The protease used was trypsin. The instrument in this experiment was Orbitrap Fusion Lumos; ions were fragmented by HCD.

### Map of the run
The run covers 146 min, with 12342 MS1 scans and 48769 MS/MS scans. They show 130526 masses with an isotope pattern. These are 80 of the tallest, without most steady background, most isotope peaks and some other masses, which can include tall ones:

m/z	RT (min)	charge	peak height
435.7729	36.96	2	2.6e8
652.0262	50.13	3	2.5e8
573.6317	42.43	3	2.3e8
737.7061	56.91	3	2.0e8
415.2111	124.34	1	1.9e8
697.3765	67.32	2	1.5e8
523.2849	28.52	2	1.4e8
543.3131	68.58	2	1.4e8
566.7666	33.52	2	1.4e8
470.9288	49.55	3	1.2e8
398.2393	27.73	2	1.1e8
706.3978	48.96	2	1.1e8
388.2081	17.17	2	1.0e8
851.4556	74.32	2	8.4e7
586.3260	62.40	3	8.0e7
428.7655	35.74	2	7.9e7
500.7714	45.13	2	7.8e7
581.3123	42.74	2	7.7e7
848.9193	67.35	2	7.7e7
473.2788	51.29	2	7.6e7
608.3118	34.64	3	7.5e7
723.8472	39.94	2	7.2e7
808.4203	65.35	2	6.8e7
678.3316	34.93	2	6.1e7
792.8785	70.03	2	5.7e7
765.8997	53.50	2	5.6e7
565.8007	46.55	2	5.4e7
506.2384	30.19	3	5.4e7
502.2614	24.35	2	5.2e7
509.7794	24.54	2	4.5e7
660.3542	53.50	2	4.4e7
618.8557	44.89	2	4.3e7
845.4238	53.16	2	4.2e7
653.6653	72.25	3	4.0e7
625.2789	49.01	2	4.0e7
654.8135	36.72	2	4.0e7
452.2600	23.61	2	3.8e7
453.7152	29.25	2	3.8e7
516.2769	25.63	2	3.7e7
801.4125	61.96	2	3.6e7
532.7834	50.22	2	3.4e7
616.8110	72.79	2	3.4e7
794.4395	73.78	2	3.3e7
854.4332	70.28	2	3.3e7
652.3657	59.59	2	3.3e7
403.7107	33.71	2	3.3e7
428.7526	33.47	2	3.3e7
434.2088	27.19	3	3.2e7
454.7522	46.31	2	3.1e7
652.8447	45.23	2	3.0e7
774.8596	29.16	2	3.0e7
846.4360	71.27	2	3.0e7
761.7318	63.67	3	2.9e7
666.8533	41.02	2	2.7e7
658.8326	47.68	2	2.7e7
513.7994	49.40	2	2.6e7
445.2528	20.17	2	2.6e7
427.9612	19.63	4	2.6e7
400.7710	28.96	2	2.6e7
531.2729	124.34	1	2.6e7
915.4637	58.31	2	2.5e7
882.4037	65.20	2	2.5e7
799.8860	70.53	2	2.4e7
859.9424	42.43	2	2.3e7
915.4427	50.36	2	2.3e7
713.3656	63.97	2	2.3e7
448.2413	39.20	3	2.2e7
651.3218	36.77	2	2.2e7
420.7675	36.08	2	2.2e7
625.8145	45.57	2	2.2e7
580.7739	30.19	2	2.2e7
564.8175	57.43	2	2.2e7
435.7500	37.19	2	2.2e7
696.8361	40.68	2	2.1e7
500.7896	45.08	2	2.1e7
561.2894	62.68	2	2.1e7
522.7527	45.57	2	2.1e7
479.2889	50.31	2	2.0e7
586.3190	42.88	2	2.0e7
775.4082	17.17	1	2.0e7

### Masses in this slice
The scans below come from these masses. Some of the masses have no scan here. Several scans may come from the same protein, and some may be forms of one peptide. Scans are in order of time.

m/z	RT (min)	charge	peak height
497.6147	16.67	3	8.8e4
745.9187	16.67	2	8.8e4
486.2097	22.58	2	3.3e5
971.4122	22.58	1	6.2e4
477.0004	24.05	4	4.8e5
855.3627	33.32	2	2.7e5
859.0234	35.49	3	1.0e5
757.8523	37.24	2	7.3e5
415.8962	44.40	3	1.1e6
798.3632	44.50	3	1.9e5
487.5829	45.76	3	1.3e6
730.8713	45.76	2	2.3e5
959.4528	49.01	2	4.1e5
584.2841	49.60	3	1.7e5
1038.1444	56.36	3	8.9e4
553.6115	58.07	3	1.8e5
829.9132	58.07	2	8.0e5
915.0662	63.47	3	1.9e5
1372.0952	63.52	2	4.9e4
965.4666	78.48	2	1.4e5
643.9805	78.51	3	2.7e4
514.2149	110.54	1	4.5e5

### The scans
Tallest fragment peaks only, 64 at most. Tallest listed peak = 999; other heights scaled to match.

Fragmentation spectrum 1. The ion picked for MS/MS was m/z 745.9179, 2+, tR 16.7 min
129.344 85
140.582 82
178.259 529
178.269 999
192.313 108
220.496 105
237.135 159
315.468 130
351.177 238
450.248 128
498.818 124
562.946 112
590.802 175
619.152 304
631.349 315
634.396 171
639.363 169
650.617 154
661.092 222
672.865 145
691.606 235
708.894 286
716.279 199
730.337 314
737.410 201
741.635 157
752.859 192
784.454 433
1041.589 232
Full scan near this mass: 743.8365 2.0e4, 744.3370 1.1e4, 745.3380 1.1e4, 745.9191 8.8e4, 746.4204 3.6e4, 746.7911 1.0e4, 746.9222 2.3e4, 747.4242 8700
Match: VNHVEKPPKVESK [90%]
Protein: Microtubule associated protein 1B (MAP1B, A0A096NBM8, Papio anubis)
Peak assignments:
784.454 y7
1041.589 y9
639.363 y11++
351.177 b3
450.248 b4
672.865 b12++
737.410 prec-NH3++

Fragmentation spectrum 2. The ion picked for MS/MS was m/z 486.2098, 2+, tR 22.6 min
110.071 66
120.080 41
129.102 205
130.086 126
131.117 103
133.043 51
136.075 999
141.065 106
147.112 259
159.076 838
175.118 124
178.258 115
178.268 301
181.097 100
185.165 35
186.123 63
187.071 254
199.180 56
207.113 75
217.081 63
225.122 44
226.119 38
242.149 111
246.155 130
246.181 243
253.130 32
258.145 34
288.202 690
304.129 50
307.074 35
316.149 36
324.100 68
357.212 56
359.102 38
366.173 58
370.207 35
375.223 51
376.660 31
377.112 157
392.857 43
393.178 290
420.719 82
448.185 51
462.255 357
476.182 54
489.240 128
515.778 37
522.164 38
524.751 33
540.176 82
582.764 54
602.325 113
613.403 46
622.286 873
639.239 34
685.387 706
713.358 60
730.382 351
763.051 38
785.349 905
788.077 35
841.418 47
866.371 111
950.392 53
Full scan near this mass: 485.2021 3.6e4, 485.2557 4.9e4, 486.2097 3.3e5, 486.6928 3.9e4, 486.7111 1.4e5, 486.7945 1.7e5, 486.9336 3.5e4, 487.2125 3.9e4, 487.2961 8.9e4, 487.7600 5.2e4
Match: DAYC[+57.0215]SEVK [99%]
Protein: Microtubule associated protein 1B (MAP1B, A0A096NBM8, Papio anubis)
Peak assignments:
147.112 y1
246.181 y2
375.223 y3
462.255 y4
622.286 y5
785.349 y6
393.178 y6++
187.071 b2
129.102 y1-H2O
130.086 y1-NH3
357.212 y3-H2O
159.076 a2
217.081 internal SE
316.149 internal SEV
324.100 internal YC[+57.0215]
359.102 internal C[+57.0215]SE-H2O
377.112 internal C[+57.0215]SE
476.182 internal C[+57.0215]SEV
540.176 internal YC[+57.0215]SE
133.043 imm(C(cam))
136.075 imm(Y)
Another precursor seems to contribute: LQQIQDAR (2+, m/z 486.27): y1 175.118, b2 242.149, y2 246.155, b3 370.207, y4 489.240, y5 602.325, y6 730.382

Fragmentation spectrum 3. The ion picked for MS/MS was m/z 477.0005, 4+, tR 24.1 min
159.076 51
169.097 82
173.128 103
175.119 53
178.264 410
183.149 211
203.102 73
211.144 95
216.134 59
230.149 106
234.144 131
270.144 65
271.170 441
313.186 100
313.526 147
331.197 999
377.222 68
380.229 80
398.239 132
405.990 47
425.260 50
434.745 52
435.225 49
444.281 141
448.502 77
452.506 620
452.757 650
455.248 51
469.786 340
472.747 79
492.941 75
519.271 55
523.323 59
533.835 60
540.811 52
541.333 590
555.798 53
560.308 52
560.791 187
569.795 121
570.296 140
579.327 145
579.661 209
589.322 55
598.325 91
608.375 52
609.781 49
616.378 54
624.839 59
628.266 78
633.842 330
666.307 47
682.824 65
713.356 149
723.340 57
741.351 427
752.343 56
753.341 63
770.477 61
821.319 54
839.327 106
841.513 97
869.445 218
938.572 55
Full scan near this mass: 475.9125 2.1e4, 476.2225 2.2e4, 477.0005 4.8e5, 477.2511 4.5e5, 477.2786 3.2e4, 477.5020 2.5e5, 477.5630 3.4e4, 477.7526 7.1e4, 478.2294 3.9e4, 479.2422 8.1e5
Match: ADS[+79.9663]RESLKPATKPLPSK [50%]; else ADSRES[+79.9663]LKPATKPLPSK [40%]
Protein: Microtubule associated protein 1B (MAP1B, A0A096NBM8, Papio anubis)
Peak assignments for the first candidate:
234.144 y2
331.197 y3
444.281 y4
541.333 y5
271.170 y5++
770.477 y7
841.513 y8
938.572 y9
469.786 y9++
313.526 y9+++
533.835 y10++
839.327 b7
682.824 b12++
216.134 y2-H2O
313.186 y3-H2O
523.323 y5-H2O
628.266 b6-H3PO4
741.351 b7-H3PO4
821.319 b7-H2O
869.445 b8-H3PO4
435.225 b8-H3PO4++
519.271 b10-H3PO4++
569.795 b11-H3PO4++
609.781 b11-H2O++
633.842 b12-H3PO4++
159.076 a2
452.506 prec-H3PO4++++
472.747 prec-NH3++++
169.097 internal PA
183.149 internal PL-CO
211.144 internal PL
230.149 internal TK
270.144 internal PAT
398.239 internal KPAT
608.375 internal PATKPL
452.757 prec-H3PO4++++ isotope
570.296 b11-H3PO4++ isotope

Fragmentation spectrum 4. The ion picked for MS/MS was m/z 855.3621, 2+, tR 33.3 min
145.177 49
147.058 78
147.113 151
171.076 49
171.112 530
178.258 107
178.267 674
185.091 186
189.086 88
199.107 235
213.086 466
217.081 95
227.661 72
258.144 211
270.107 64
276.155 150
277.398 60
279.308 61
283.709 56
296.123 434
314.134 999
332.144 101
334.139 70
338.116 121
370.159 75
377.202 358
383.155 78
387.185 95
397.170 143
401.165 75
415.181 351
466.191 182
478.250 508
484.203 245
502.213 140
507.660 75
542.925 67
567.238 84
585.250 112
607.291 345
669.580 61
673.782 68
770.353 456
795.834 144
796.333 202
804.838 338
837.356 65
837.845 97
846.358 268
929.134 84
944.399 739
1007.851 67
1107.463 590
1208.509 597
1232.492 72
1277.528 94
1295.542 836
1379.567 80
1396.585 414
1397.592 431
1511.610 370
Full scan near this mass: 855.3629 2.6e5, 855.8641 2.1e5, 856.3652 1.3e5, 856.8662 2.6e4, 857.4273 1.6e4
Match: TPDTSTYC[+71.0371]YETTEK [75%]; else anything else [25%]
Protein: Microtubule associated protein 1B (MAP1B, A0A096NBM8, Papio anubis), if the peptide is right
Peak assignments:
147.113 y1
276.155 y2
377.202 y3
478.250 y4
607.291 y5
770.353 y6
944.399 y7
1107.463 y8
1208.509 y9
1295.542 y10
1396.585 y11
1511.610 y12
804.838 y13++
199.107 b2
314.134 b3
415.181 b4
502.213 b5
258.144 y2-H2O
1277.528 y10-H2O
1379.567 y11-NH3
795.834 y13-H2O++
296.123 b3-H2O
397.170 b4-H2O
484.203 b5-H2O
585.250 b6-H2O
171.112 a2
387.185 a4
846.358 prec-H2O++
171.076 internal TS-H2O
185.091 internal PD-CO
189.086 internal TS
213.086 internal PD
217.081 internal DT
332.144 internal ETT
338.116 internal YC[+71.0371]
401.165 internal PDTS
796.333 y13-H2O++ isotope
1397.592 y11 isotope

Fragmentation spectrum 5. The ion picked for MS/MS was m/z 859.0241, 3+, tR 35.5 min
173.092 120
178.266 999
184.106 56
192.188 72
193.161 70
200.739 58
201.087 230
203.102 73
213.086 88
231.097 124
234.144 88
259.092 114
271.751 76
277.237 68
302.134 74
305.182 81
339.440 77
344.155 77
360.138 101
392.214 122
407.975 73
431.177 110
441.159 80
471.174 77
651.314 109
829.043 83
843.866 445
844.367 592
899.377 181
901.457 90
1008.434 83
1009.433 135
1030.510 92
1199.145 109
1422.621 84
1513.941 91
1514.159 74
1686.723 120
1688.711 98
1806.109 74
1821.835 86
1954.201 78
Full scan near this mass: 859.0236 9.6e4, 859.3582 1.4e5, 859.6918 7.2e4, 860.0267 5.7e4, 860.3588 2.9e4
Match: AETEEAEEPEEDGEEHIC[+57.0215]VSASK [99%]
Protein: Microtubule associated protein 1B (MAP1B, A0A096NBM8, Papio anubis)
Peak assignments:
234.144 y2
305.182 y3
392.214 y4
651.314 y6
901.457 y8
1686.723 y15
843.866 y15++
1008.434 y18++
201.087 b2
302.134 b3
431.177 b4
899.377 y16-H2O++
173.092 a2
360.138 internal ETE
471.174 internal PEED
844.367 y15++ isotope

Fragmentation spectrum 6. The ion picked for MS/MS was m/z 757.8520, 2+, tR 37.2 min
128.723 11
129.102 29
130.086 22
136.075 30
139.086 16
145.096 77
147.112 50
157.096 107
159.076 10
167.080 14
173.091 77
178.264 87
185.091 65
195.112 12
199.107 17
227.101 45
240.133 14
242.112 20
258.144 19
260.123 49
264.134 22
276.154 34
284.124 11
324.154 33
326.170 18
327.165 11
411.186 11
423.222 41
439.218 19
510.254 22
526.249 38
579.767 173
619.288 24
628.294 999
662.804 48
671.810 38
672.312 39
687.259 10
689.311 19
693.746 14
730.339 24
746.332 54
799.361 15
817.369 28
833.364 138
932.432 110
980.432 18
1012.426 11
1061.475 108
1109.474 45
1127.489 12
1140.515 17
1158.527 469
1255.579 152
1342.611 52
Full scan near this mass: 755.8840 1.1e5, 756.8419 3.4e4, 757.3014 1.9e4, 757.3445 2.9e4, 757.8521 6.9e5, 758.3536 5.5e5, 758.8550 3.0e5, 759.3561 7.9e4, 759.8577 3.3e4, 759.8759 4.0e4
Match: TASPPEVSGYSYEK [99%]
Protein: Microtubule associated protein 1B (MAP1B, A0A096NBM8, Papio anubis)
Peak assignments:
147.112 y1
276.154 y2
439.218 y3
526.249 y4
689.311 y5
746.332 y6
833.364 y7
932.432 y8
1061.475 y9
1158.527 y10
579.767 y10++
1255.579 y11
628.294 y11++
1342.611 y12
671.810 y12++
173.091 b2
260.123 b3
129.102 y1-H2O
130.086 y1-NH3
258.144 y2-H2O
1140.515 y10-H2O
619.288 y11-H2O++
662.804 y12-H2O++
242.112 b3-H2O
145.096 a2
157.096 internal SP-CO
159.076 internal AS
167.080 internal SP-H2O
185.091 internal SP
195.112 internal PP
199.107 internal PE-CO
227.101 internal PE
324.154 internal PPE
326.170 internal PEV
411.186 internal SPPE
423.222 internal PPEV
510.254 internal PPEVS
136.075 imm(Y)
672.312 y12++ isotope

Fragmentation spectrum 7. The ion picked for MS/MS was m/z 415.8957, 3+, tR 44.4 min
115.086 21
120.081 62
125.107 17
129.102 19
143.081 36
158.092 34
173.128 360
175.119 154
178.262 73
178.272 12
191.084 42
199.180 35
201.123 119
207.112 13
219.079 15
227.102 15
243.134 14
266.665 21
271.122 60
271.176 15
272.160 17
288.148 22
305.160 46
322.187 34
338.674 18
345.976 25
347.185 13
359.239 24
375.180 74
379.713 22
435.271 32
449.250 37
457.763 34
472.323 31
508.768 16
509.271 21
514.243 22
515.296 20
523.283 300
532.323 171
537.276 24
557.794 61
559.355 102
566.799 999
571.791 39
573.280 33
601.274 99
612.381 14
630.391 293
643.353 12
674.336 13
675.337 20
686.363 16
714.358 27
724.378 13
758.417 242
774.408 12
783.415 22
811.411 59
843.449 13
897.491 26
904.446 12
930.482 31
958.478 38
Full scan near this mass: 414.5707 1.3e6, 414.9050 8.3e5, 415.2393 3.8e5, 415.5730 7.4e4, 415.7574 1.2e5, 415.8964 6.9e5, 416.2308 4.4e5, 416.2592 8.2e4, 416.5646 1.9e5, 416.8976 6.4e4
Match: LSMRPEPLFR [99%]
Protein: Microtubule associated protein 1B (MAP1B, A0A096NBM8, Papio anubis)
Peak assignments:
175.119 y1
322.187 y2
435.271 y3
532.323 y4
266.665 y4++
758.417 y6
379.713 y6++
457.763 y7++
523.283 y8++
566.799 y9++
201.123 b2
714.358 b6
811.411 b7
158.092 y1-NH3
305.160 y2-NH3
515.296 y4-NH3
643.353 y5-H2O
897.491 y7-NH3
449.250 y7-NH3++
557.794 y9-H2O++
173.128 a2
686.363 a6
783.415 a7
191.084 internal SM-CO
219.079 internal SM
227.102 internal PE
288.148 internal MR
375.180 internal SMR
514.243 internal MRPE
120.081 imm(F)

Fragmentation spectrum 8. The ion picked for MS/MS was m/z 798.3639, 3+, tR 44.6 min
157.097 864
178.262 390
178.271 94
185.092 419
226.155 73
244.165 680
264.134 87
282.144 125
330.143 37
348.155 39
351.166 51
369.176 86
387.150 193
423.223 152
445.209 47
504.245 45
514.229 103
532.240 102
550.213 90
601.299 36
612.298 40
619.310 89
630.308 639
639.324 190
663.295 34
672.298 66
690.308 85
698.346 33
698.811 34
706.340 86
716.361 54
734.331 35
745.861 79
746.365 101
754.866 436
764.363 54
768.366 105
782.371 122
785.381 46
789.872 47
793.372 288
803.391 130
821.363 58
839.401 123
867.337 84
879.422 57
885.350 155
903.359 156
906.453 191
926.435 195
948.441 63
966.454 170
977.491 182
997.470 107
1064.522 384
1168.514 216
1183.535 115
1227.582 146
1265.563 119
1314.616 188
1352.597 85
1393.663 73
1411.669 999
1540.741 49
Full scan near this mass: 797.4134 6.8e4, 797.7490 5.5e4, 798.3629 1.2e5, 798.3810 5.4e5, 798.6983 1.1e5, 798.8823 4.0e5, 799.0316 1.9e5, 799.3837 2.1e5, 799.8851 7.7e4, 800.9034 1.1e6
Match: TAAC[+57.0215]HTSSSPPIDAASAEPYGFR [90%]
Protein: Microtubule associated protein 1B (MAP1B, A0A096NBM8, Papio anubis)
Peak assignments:
639.324 y5
768.366 y6
839.401 y7
926.435 y8
997.470 y9
1183.535 y11
1393.663 y13
745.861 y14++
903.359 b9
663.295 b13++
698.811 b14++
734.331 b15++
885.350 b9-H2O
746.365 y14++ isotope
Another precursor seems to contribute: SPPSYSALYPSSDPK (2+, m/z 798.38): b2 185.092, y2 244.165, b3 282.144, b4 369.176, b5 532.240, y6 630.308, b7 690.308, y7 793.372, b8 803.391, y8 906.453, b9 966.454, y9 977.491, y10 1064.522, y11 1227.582, y12 1314.616, b13 1352.597, y13 1411.669

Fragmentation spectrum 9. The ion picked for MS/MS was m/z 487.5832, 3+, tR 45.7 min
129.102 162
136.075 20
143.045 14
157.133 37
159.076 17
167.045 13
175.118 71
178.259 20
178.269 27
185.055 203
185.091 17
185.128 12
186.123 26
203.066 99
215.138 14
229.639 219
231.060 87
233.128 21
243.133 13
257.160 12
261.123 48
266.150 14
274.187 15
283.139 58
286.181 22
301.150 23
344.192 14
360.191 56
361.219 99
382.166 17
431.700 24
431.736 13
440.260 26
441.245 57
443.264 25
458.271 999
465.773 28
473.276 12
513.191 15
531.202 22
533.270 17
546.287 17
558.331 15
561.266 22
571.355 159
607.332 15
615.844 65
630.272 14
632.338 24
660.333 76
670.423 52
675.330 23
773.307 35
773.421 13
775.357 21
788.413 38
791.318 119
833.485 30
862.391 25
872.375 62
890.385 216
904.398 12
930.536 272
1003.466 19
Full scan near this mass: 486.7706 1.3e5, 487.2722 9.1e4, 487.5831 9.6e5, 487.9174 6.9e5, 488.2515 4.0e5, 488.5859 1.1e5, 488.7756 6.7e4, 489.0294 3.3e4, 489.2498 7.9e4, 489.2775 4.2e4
Match: DDN[+0.9840]GKPYVLPSVR [99%]
Protein: Aspartate aminotransferase (GOT2, A0A096NJ44, Papio anubis)
Peak assignments:
175.118 y1
274.187 y2
361.219 y3
458.271 y4
229.639 y4++
571.355 y5
286.181 y5++
670.423 y6
833.485 y7
930.536 y8
465.773 y8++
558.331 y10++
615.844 y11++
231.060 b2
531.202 b5
791.318 b7
890.385 b8
1003.466 b9
257.160 y2-NH3
344.192 y3-NH3
440.260 y4-H2O
441.245 y4-NH3
607.332 y11-NH3++
513.191 b5-H2O
773.307 b7-H2O
872.375 b8-H2O
203.066 a2
862.391 a8
185.091 internal PS
186.123 internal GK
233.128 internal PY-CO
261.123 internal PY
301.150 internal N[+0.9840]GK
360.191 internal PYV
473.276 internal PYVL
136.075 imm(Y)

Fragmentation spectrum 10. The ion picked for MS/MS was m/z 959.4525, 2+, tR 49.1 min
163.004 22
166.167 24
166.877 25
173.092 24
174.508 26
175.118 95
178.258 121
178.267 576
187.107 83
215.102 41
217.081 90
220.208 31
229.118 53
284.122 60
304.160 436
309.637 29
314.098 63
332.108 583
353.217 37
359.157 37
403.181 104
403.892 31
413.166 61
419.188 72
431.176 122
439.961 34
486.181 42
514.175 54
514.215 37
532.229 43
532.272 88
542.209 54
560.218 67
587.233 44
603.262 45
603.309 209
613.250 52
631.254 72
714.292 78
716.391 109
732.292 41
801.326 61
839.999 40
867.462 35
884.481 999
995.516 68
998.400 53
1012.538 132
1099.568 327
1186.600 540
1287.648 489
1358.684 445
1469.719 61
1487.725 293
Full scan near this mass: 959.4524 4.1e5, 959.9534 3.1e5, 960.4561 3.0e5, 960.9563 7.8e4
Match: TDDVEATSSQPALALDER [99%]
Protein: Microtubule associated protein 1B (MAP1B, A0A096NBM8, Papio anubis)
Peak assignments:
175.118 y1
304.160 y2
419.188 y3
532.272 y4
603.309 y5
716.391 y6
884.481 y8
1012.538 y9
1099.568 y10
1186.600 y11
1287.648 y12
1358.684 y13
1487.725 y14
217.081 b2
332.108 b3
431.176 b4
560.218 b5
631.254 b6
867.462 y8-NH3
995.516 y9-NH3
1469.719 y14-H2O
314.098 b3-H2O
413.166 b4-H2O
542.209 b5-H2O
613.250 b6-H2O
714.292 b7-H2O
801.326 b8-H2O
403.181 a4
603.262 a6
173.092 internal AT
187.107 internal DV-CO
215.102 internal DV
229.118 internal VE
353.217 internal PALA

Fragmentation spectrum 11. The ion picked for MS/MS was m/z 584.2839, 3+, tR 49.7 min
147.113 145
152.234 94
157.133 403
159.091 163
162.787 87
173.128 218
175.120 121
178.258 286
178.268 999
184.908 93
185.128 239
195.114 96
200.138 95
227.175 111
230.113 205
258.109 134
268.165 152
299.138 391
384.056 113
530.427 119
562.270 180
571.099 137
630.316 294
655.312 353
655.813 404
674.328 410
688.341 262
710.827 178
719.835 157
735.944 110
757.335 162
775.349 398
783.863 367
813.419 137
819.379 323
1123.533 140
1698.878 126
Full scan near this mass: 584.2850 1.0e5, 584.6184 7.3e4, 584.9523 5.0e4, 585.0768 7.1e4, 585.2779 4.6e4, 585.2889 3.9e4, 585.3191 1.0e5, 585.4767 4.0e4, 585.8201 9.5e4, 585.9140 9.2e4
Match: LAQEWC[+57.0215]FK[+14.0157]PC[+57.0215]EIR [65%]; else LAQEWC[+57.0215]FKPC[+57.0215]E[+14.0157]IR [25%]
Protein: Guanine deaminase (GDA, A0A096P1R9, Papio anubis)
Peak assignments for the first candidate:
175.120 y1
674.328 y5
1123.533 y8
562.270 y8++
655.312 y9++
719.835 y10++
783.863 y11++
819.379 y12++
185.128 b2
710.827 y10-H2O++
775.349 y11-NH3++
157.133 a2
230.113 internal QE-CO
258.109 internal QE
159.091 imm(W)
655.813 y9++ isotope

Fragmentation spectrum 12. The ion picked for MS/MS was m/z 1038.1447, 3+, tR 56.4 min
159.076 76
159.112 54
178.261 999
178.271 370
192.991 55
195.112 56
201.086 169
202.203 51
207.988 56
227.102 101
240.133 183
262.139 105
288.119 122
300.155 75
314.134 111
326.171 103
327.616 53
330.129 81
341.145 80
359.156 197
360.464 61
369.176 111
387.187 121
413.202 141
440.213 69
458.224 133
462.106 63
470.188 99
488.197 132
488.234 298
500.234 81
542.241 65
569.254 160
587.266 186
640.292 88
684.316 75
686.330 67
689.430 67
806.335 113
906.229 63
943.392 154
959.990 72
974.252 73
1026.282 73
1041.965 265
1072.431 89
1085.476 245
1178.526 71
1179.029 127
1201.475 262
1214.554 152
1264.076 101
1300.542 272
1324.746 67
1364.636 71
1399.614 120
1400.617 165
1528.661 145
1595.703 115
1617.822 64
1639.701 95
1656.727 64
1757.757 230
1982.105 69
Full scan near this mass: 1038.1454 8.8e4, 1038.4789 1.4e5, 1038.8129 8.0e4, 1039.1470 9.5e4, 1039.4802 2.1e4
Match: VSAEAEVASVSPEVTQEVVEEHC[+57.0215]ASPEDK [99%]
Protein: Microtubule associated protein 1B (MAP1B, A0A096NBM8, Papio anubis)
Peak assignments:
262.139 y2
488.234 y4
806.335 y7
943.392 y8
1072.431 y9
1201.475 y10
1300.542 y11
1399.614 y12
1528.661 y13
1656.727 y14
1757.757 y15
1041.965 y18++
1085.476 y19++
1178.526 y21++
387.187 b4
458.224 b5
587.266 b6
686.330 b7
1639.701 y14-NH3
240.133 b3-H2O
369.176 b4-H2O
440.213 b5-H2O
569.254 b6-H2O
159.112 a2
159.076 internal SA
201.086 internal AE
227.102 internal PE
288.119 internal SAE
300.155 internal AEV
314.134 internal SPE
326.171 internal PEV
330.129 internal EAE
341.145 internal TQE-H2O
359.156 internal TQE
413.202 internal VSPE
684.316 internal PEVTQE
1179.029 y21++ isotope
1400.617 y12 isotope

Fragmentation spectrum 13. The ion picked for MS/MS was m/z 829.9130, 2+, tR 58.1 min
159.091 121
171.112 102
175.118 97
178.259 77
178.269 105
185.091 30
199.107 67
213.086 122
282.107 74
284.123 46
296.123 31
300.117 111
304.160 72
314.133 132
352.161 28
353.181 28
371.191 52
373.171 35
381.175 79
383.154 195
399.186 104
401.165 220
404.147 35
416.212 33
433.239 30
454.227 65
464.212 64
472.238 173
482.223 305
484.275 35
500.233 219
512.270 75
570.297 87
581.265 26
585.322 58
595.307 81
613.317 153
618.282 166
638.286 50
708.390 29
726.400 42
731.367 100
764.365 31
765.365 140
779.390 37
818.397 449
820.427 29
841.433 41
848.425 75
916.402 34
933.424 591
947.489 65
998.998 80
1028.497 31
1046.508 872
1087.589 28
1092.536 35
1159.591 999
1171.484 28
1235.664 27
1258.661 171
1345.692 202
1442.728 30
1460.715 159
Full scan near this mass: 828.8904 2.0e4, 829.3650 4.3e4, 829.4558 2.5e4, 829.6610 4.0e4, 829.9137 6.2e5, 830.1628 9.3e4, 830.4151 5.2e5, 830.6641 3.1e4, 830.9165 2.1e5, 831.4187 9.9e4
Match: TPDSVIIDSLGQEER [99%]
Protein: Phospholipid-transporting ATPase (ATP8A1, A0A2I3LYV0, Papio anubis)
Peak assignments:
175.118 y1
304.160 y2
618.282 y5
731.367 y6
818.397 y7
933.424 y8
1046.508 y9
1159.591 y10
1258.661 y11
1345.692 y12
1460.715 y13
779.390 y14++
199.107 b2
314.133 b3
401.165 b4
500.233 b5
613.317 b6
726.400 b7
841.433 b8
916.402 y8-NH3
1028.497 y9-H2O
296.123 b3-H2O
383.154 b4-H2O
482.223 b5-H2O
595.307 b6-H2O
708.390 b7-H2O
171.112 a2
373.171 a4
472.238 a5
585.322 a6
185.091 internal PD-CO
213.086 internal PD
282.107 internal PDS-H2O
300.117 internal PDS
399.186 internal PDSV
512.270 internal PDSVI

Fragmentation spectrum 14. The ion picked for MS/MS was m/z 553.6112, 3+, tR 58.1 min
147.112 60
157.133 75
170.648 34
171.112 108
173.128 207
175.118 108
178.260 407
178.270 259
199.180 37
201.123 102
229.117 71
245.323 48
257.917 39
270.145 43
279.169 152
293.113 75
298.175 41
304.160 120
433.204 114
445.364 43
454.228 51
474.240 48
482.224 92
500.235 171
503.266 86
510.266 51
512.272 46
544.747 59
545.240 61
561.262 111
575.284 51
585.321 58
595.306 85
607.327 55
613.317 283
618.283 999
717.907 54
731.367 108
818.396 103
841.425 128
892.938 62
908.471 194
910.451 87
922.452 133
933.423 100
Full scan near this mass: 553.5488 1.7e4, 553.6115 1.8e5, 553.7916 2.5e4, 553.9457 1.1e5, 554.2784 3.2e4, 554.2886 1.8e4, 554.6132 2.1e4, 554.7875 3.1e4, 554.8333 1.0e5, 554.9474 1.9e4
The same neutral mass as scan 13, in a different charge state and at about the same time. Shared peaks include scan 13's b6, b8, y1, y2, y5, y6, y7 and y8.
Match: TPDSVIIDSLGQEER [99%]
Protein: Phospholipid-transporting ATPase (ATP8A1, A0A2I3LYV0, Papio anubis)
Peak assignments:
175.118 y1
304.160 y2
433.204 y3
561.262 y4
618.283 y5
731.367 y6
818.396 y7
933.423 y8
500.235 b5
613.317 b6
841.425 b8
482.224 b5-H2O
595.306 b6-H2O
910.451 b9-H2O
171.112 a2
585.321 a6
173.128 internal SL-CO
201.123 internal SL
229.117 internal ID
512.272 internal PDSVI

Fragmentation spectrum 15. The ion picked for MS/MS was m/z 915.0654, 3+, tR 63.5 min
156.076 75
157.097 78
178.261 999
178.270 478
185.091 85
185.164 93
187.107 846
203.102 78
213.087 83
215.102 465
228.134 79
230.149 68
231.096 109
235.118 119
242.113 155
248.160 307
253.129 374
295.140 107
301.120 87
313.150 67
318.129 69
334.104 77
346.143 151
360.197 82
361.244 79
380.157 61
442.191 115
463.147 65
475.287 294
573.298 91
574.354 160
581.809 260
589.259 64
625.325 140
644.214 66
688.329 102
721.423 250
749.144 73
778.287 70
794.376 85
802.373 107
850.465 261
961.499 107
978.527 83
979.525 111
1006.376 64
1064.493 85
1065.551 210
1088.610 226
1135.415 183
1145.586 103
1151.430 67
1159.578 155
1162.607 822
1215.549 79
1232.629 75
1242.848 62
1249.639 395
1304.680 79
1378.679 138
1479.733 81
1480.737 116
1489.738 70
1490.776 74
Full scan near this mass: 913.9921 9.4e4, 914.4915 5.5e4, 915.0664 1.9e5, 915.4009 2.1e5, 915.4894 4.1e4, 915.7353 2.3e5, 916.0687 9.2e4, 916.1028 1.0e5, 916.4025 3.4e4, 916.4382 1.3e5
Match: DVMSDETNNEETESPSQEFVNITK [99%]
Protein: Microtubule associated protein 1B (MAP1B, A0A096NBM8, Papio anubis)
Peak assignments:
248.160 y2
361.244 y3
475.287 y4
574.354 y5
721.423 y6
850.465 y7
978.527 y8
1065.551 y9
1162.607 y10
581.809 y10++
1249.639 y11
625.325 y11++
1378.679 y12
1479.733 y13
215.102 b2
346.143 b3
778.287 b7
1006.376 b9
1135.415 b10
230.149 y2-H2O
961.499 y8-NH3
1145.586 y10-NH3
573.298 y10-NH3++
187.107 a2
157.097 internal SP-CO
185.091 internal SP
203.102 internal ET-CO
213.087 internal ET-H2O
228.134 internal NI
231.096 internal ET
295.140 internal PSQ-H2O
313.150 internal PSQ
318.129 internal TES
334.104 internal MSD
442.191 internal PSQE
463.147 internal MSDE
589.259 internal PSQEF
688.329 internal PSQEFV
1480.737 y13 isotope

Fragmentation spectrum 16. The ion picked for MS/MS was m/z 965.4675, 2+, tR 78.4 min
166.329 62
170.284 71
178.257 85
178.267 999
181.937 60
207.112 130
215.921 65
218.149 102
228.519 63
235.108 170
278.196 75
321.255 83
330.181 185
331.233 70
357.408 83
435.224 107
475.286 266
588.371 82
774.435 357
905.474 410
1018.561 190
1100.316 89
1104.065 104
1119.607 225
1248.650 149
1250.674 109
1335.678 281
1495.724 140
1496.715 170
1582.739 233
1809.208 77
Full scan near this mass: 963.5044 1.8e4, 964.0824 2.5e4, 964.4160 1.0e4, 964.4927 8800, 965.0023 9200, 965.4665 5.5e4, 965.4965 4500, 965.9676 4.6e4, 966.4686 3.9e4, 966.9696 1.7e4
Match: FSLSC[+57.0215]SETLMGELGSIAK [99%]
Protein: Guanine deaminase (GDA, A0A096P1R9, Papio anubis)
Peak assignments:
218.149 y2
331.233 y3
475.286 y5
588.371 y6
774.435 y8
905.474 y9
1018.561 y10
1119.607 y11
1248.650 y12
1335.678 y13
1495.724 y14
1582.739 y15
235.108 b2
435.224 b4
330.181 b3-H2O
207.112 a2
1496.715 y14 isotope

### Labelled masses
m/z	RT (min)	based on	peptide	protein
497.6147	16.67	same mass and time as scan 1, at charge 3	VNHVEKPPKVESK	MAP1B
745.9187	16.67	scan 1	VNHVEKPPKVESK	MAP1B
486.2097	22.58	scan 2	DAYC[+57.0215]SEVK	MAP1B
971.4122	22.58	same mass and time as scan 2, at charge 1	DAYC[+57.0215]SEVK	MAP1B
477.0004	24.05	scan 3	ADS[+79.9663]RESLKPATKPLPSK (site uncertain)	MAP1B
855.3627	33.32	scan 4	TPDTSTYC[+71.0371]YETTEK (uncertain)	MAP1B, if the peptide is right
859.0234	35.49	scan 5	AETEEAEEPEEDGEEHIC[+57.0215]VSASK	MAP1B
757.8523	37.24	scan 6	TASPPEVSGYSYEK	MAP1B
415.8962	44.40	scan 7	LSMRPEPLFR	MAP1B
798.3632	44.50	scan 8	TAAC[+57.0215]HTSSSPPIDAASAEPYGFR	MAP1B
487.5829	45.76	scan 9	DDN[+0.9840]GKPYVLPSVR	GOT2
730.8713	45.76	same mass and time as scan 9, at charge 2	DDN[+0.9840]GKPYVLPSVR	GOT2
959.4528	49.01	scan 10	TDDVEATSSQPALALDER	MAP1B
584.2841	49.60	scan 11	LAQEWC[+57.0215]FK[+14.0157]PC[+57.0215]EIR (site uncertain)	GDA
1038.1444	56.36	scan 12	VSAEAEVASVSPEVTQEVVEEHC[+57.0215]ASPEDK	MAP1B
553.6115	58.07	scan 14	TPDSVIIDSLGQEER	ATP8A1
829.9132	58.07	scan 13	TPDSVIIDSLGQEER	ATP8A1
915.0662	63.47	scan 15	DVMSDETNNEETESPSQEFVNITK	MAP1B
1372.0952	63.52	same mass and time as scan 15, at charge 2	DVMSDETNNEETESPSQEFVNITK	MAP1B
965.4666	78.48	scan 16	FSLSC[+57.0215]SETLMGELGSIAK	GDA
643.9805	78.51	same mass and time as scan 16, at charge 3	FSLSC[+57.0215]SETLMGELGSIAK	GDA
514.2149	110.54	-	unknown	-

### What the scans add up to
- Scans 1, 2, 3, 5, 6, 7, 8, 10, 12 and 15: 10 peptides of Microtubule associated protein 1B (MAP1B, A0A096NBM8, Papio anubis). These scans cover residues 507-516, 655-671, 687-699, 1062-1084, 1257-1280, 1341-1348, 1404-1432, 1594-1611, 1927-1949 and 2079-2092 of its 2584 residues. Scan 4 may belong here too.
- Scans 11 and 16: 2 peptides of Guanine deaminase (GDA, A0A096P1R9, Papio anubis). These scans cover residues 54-66 and 214-231 of its 472 residues.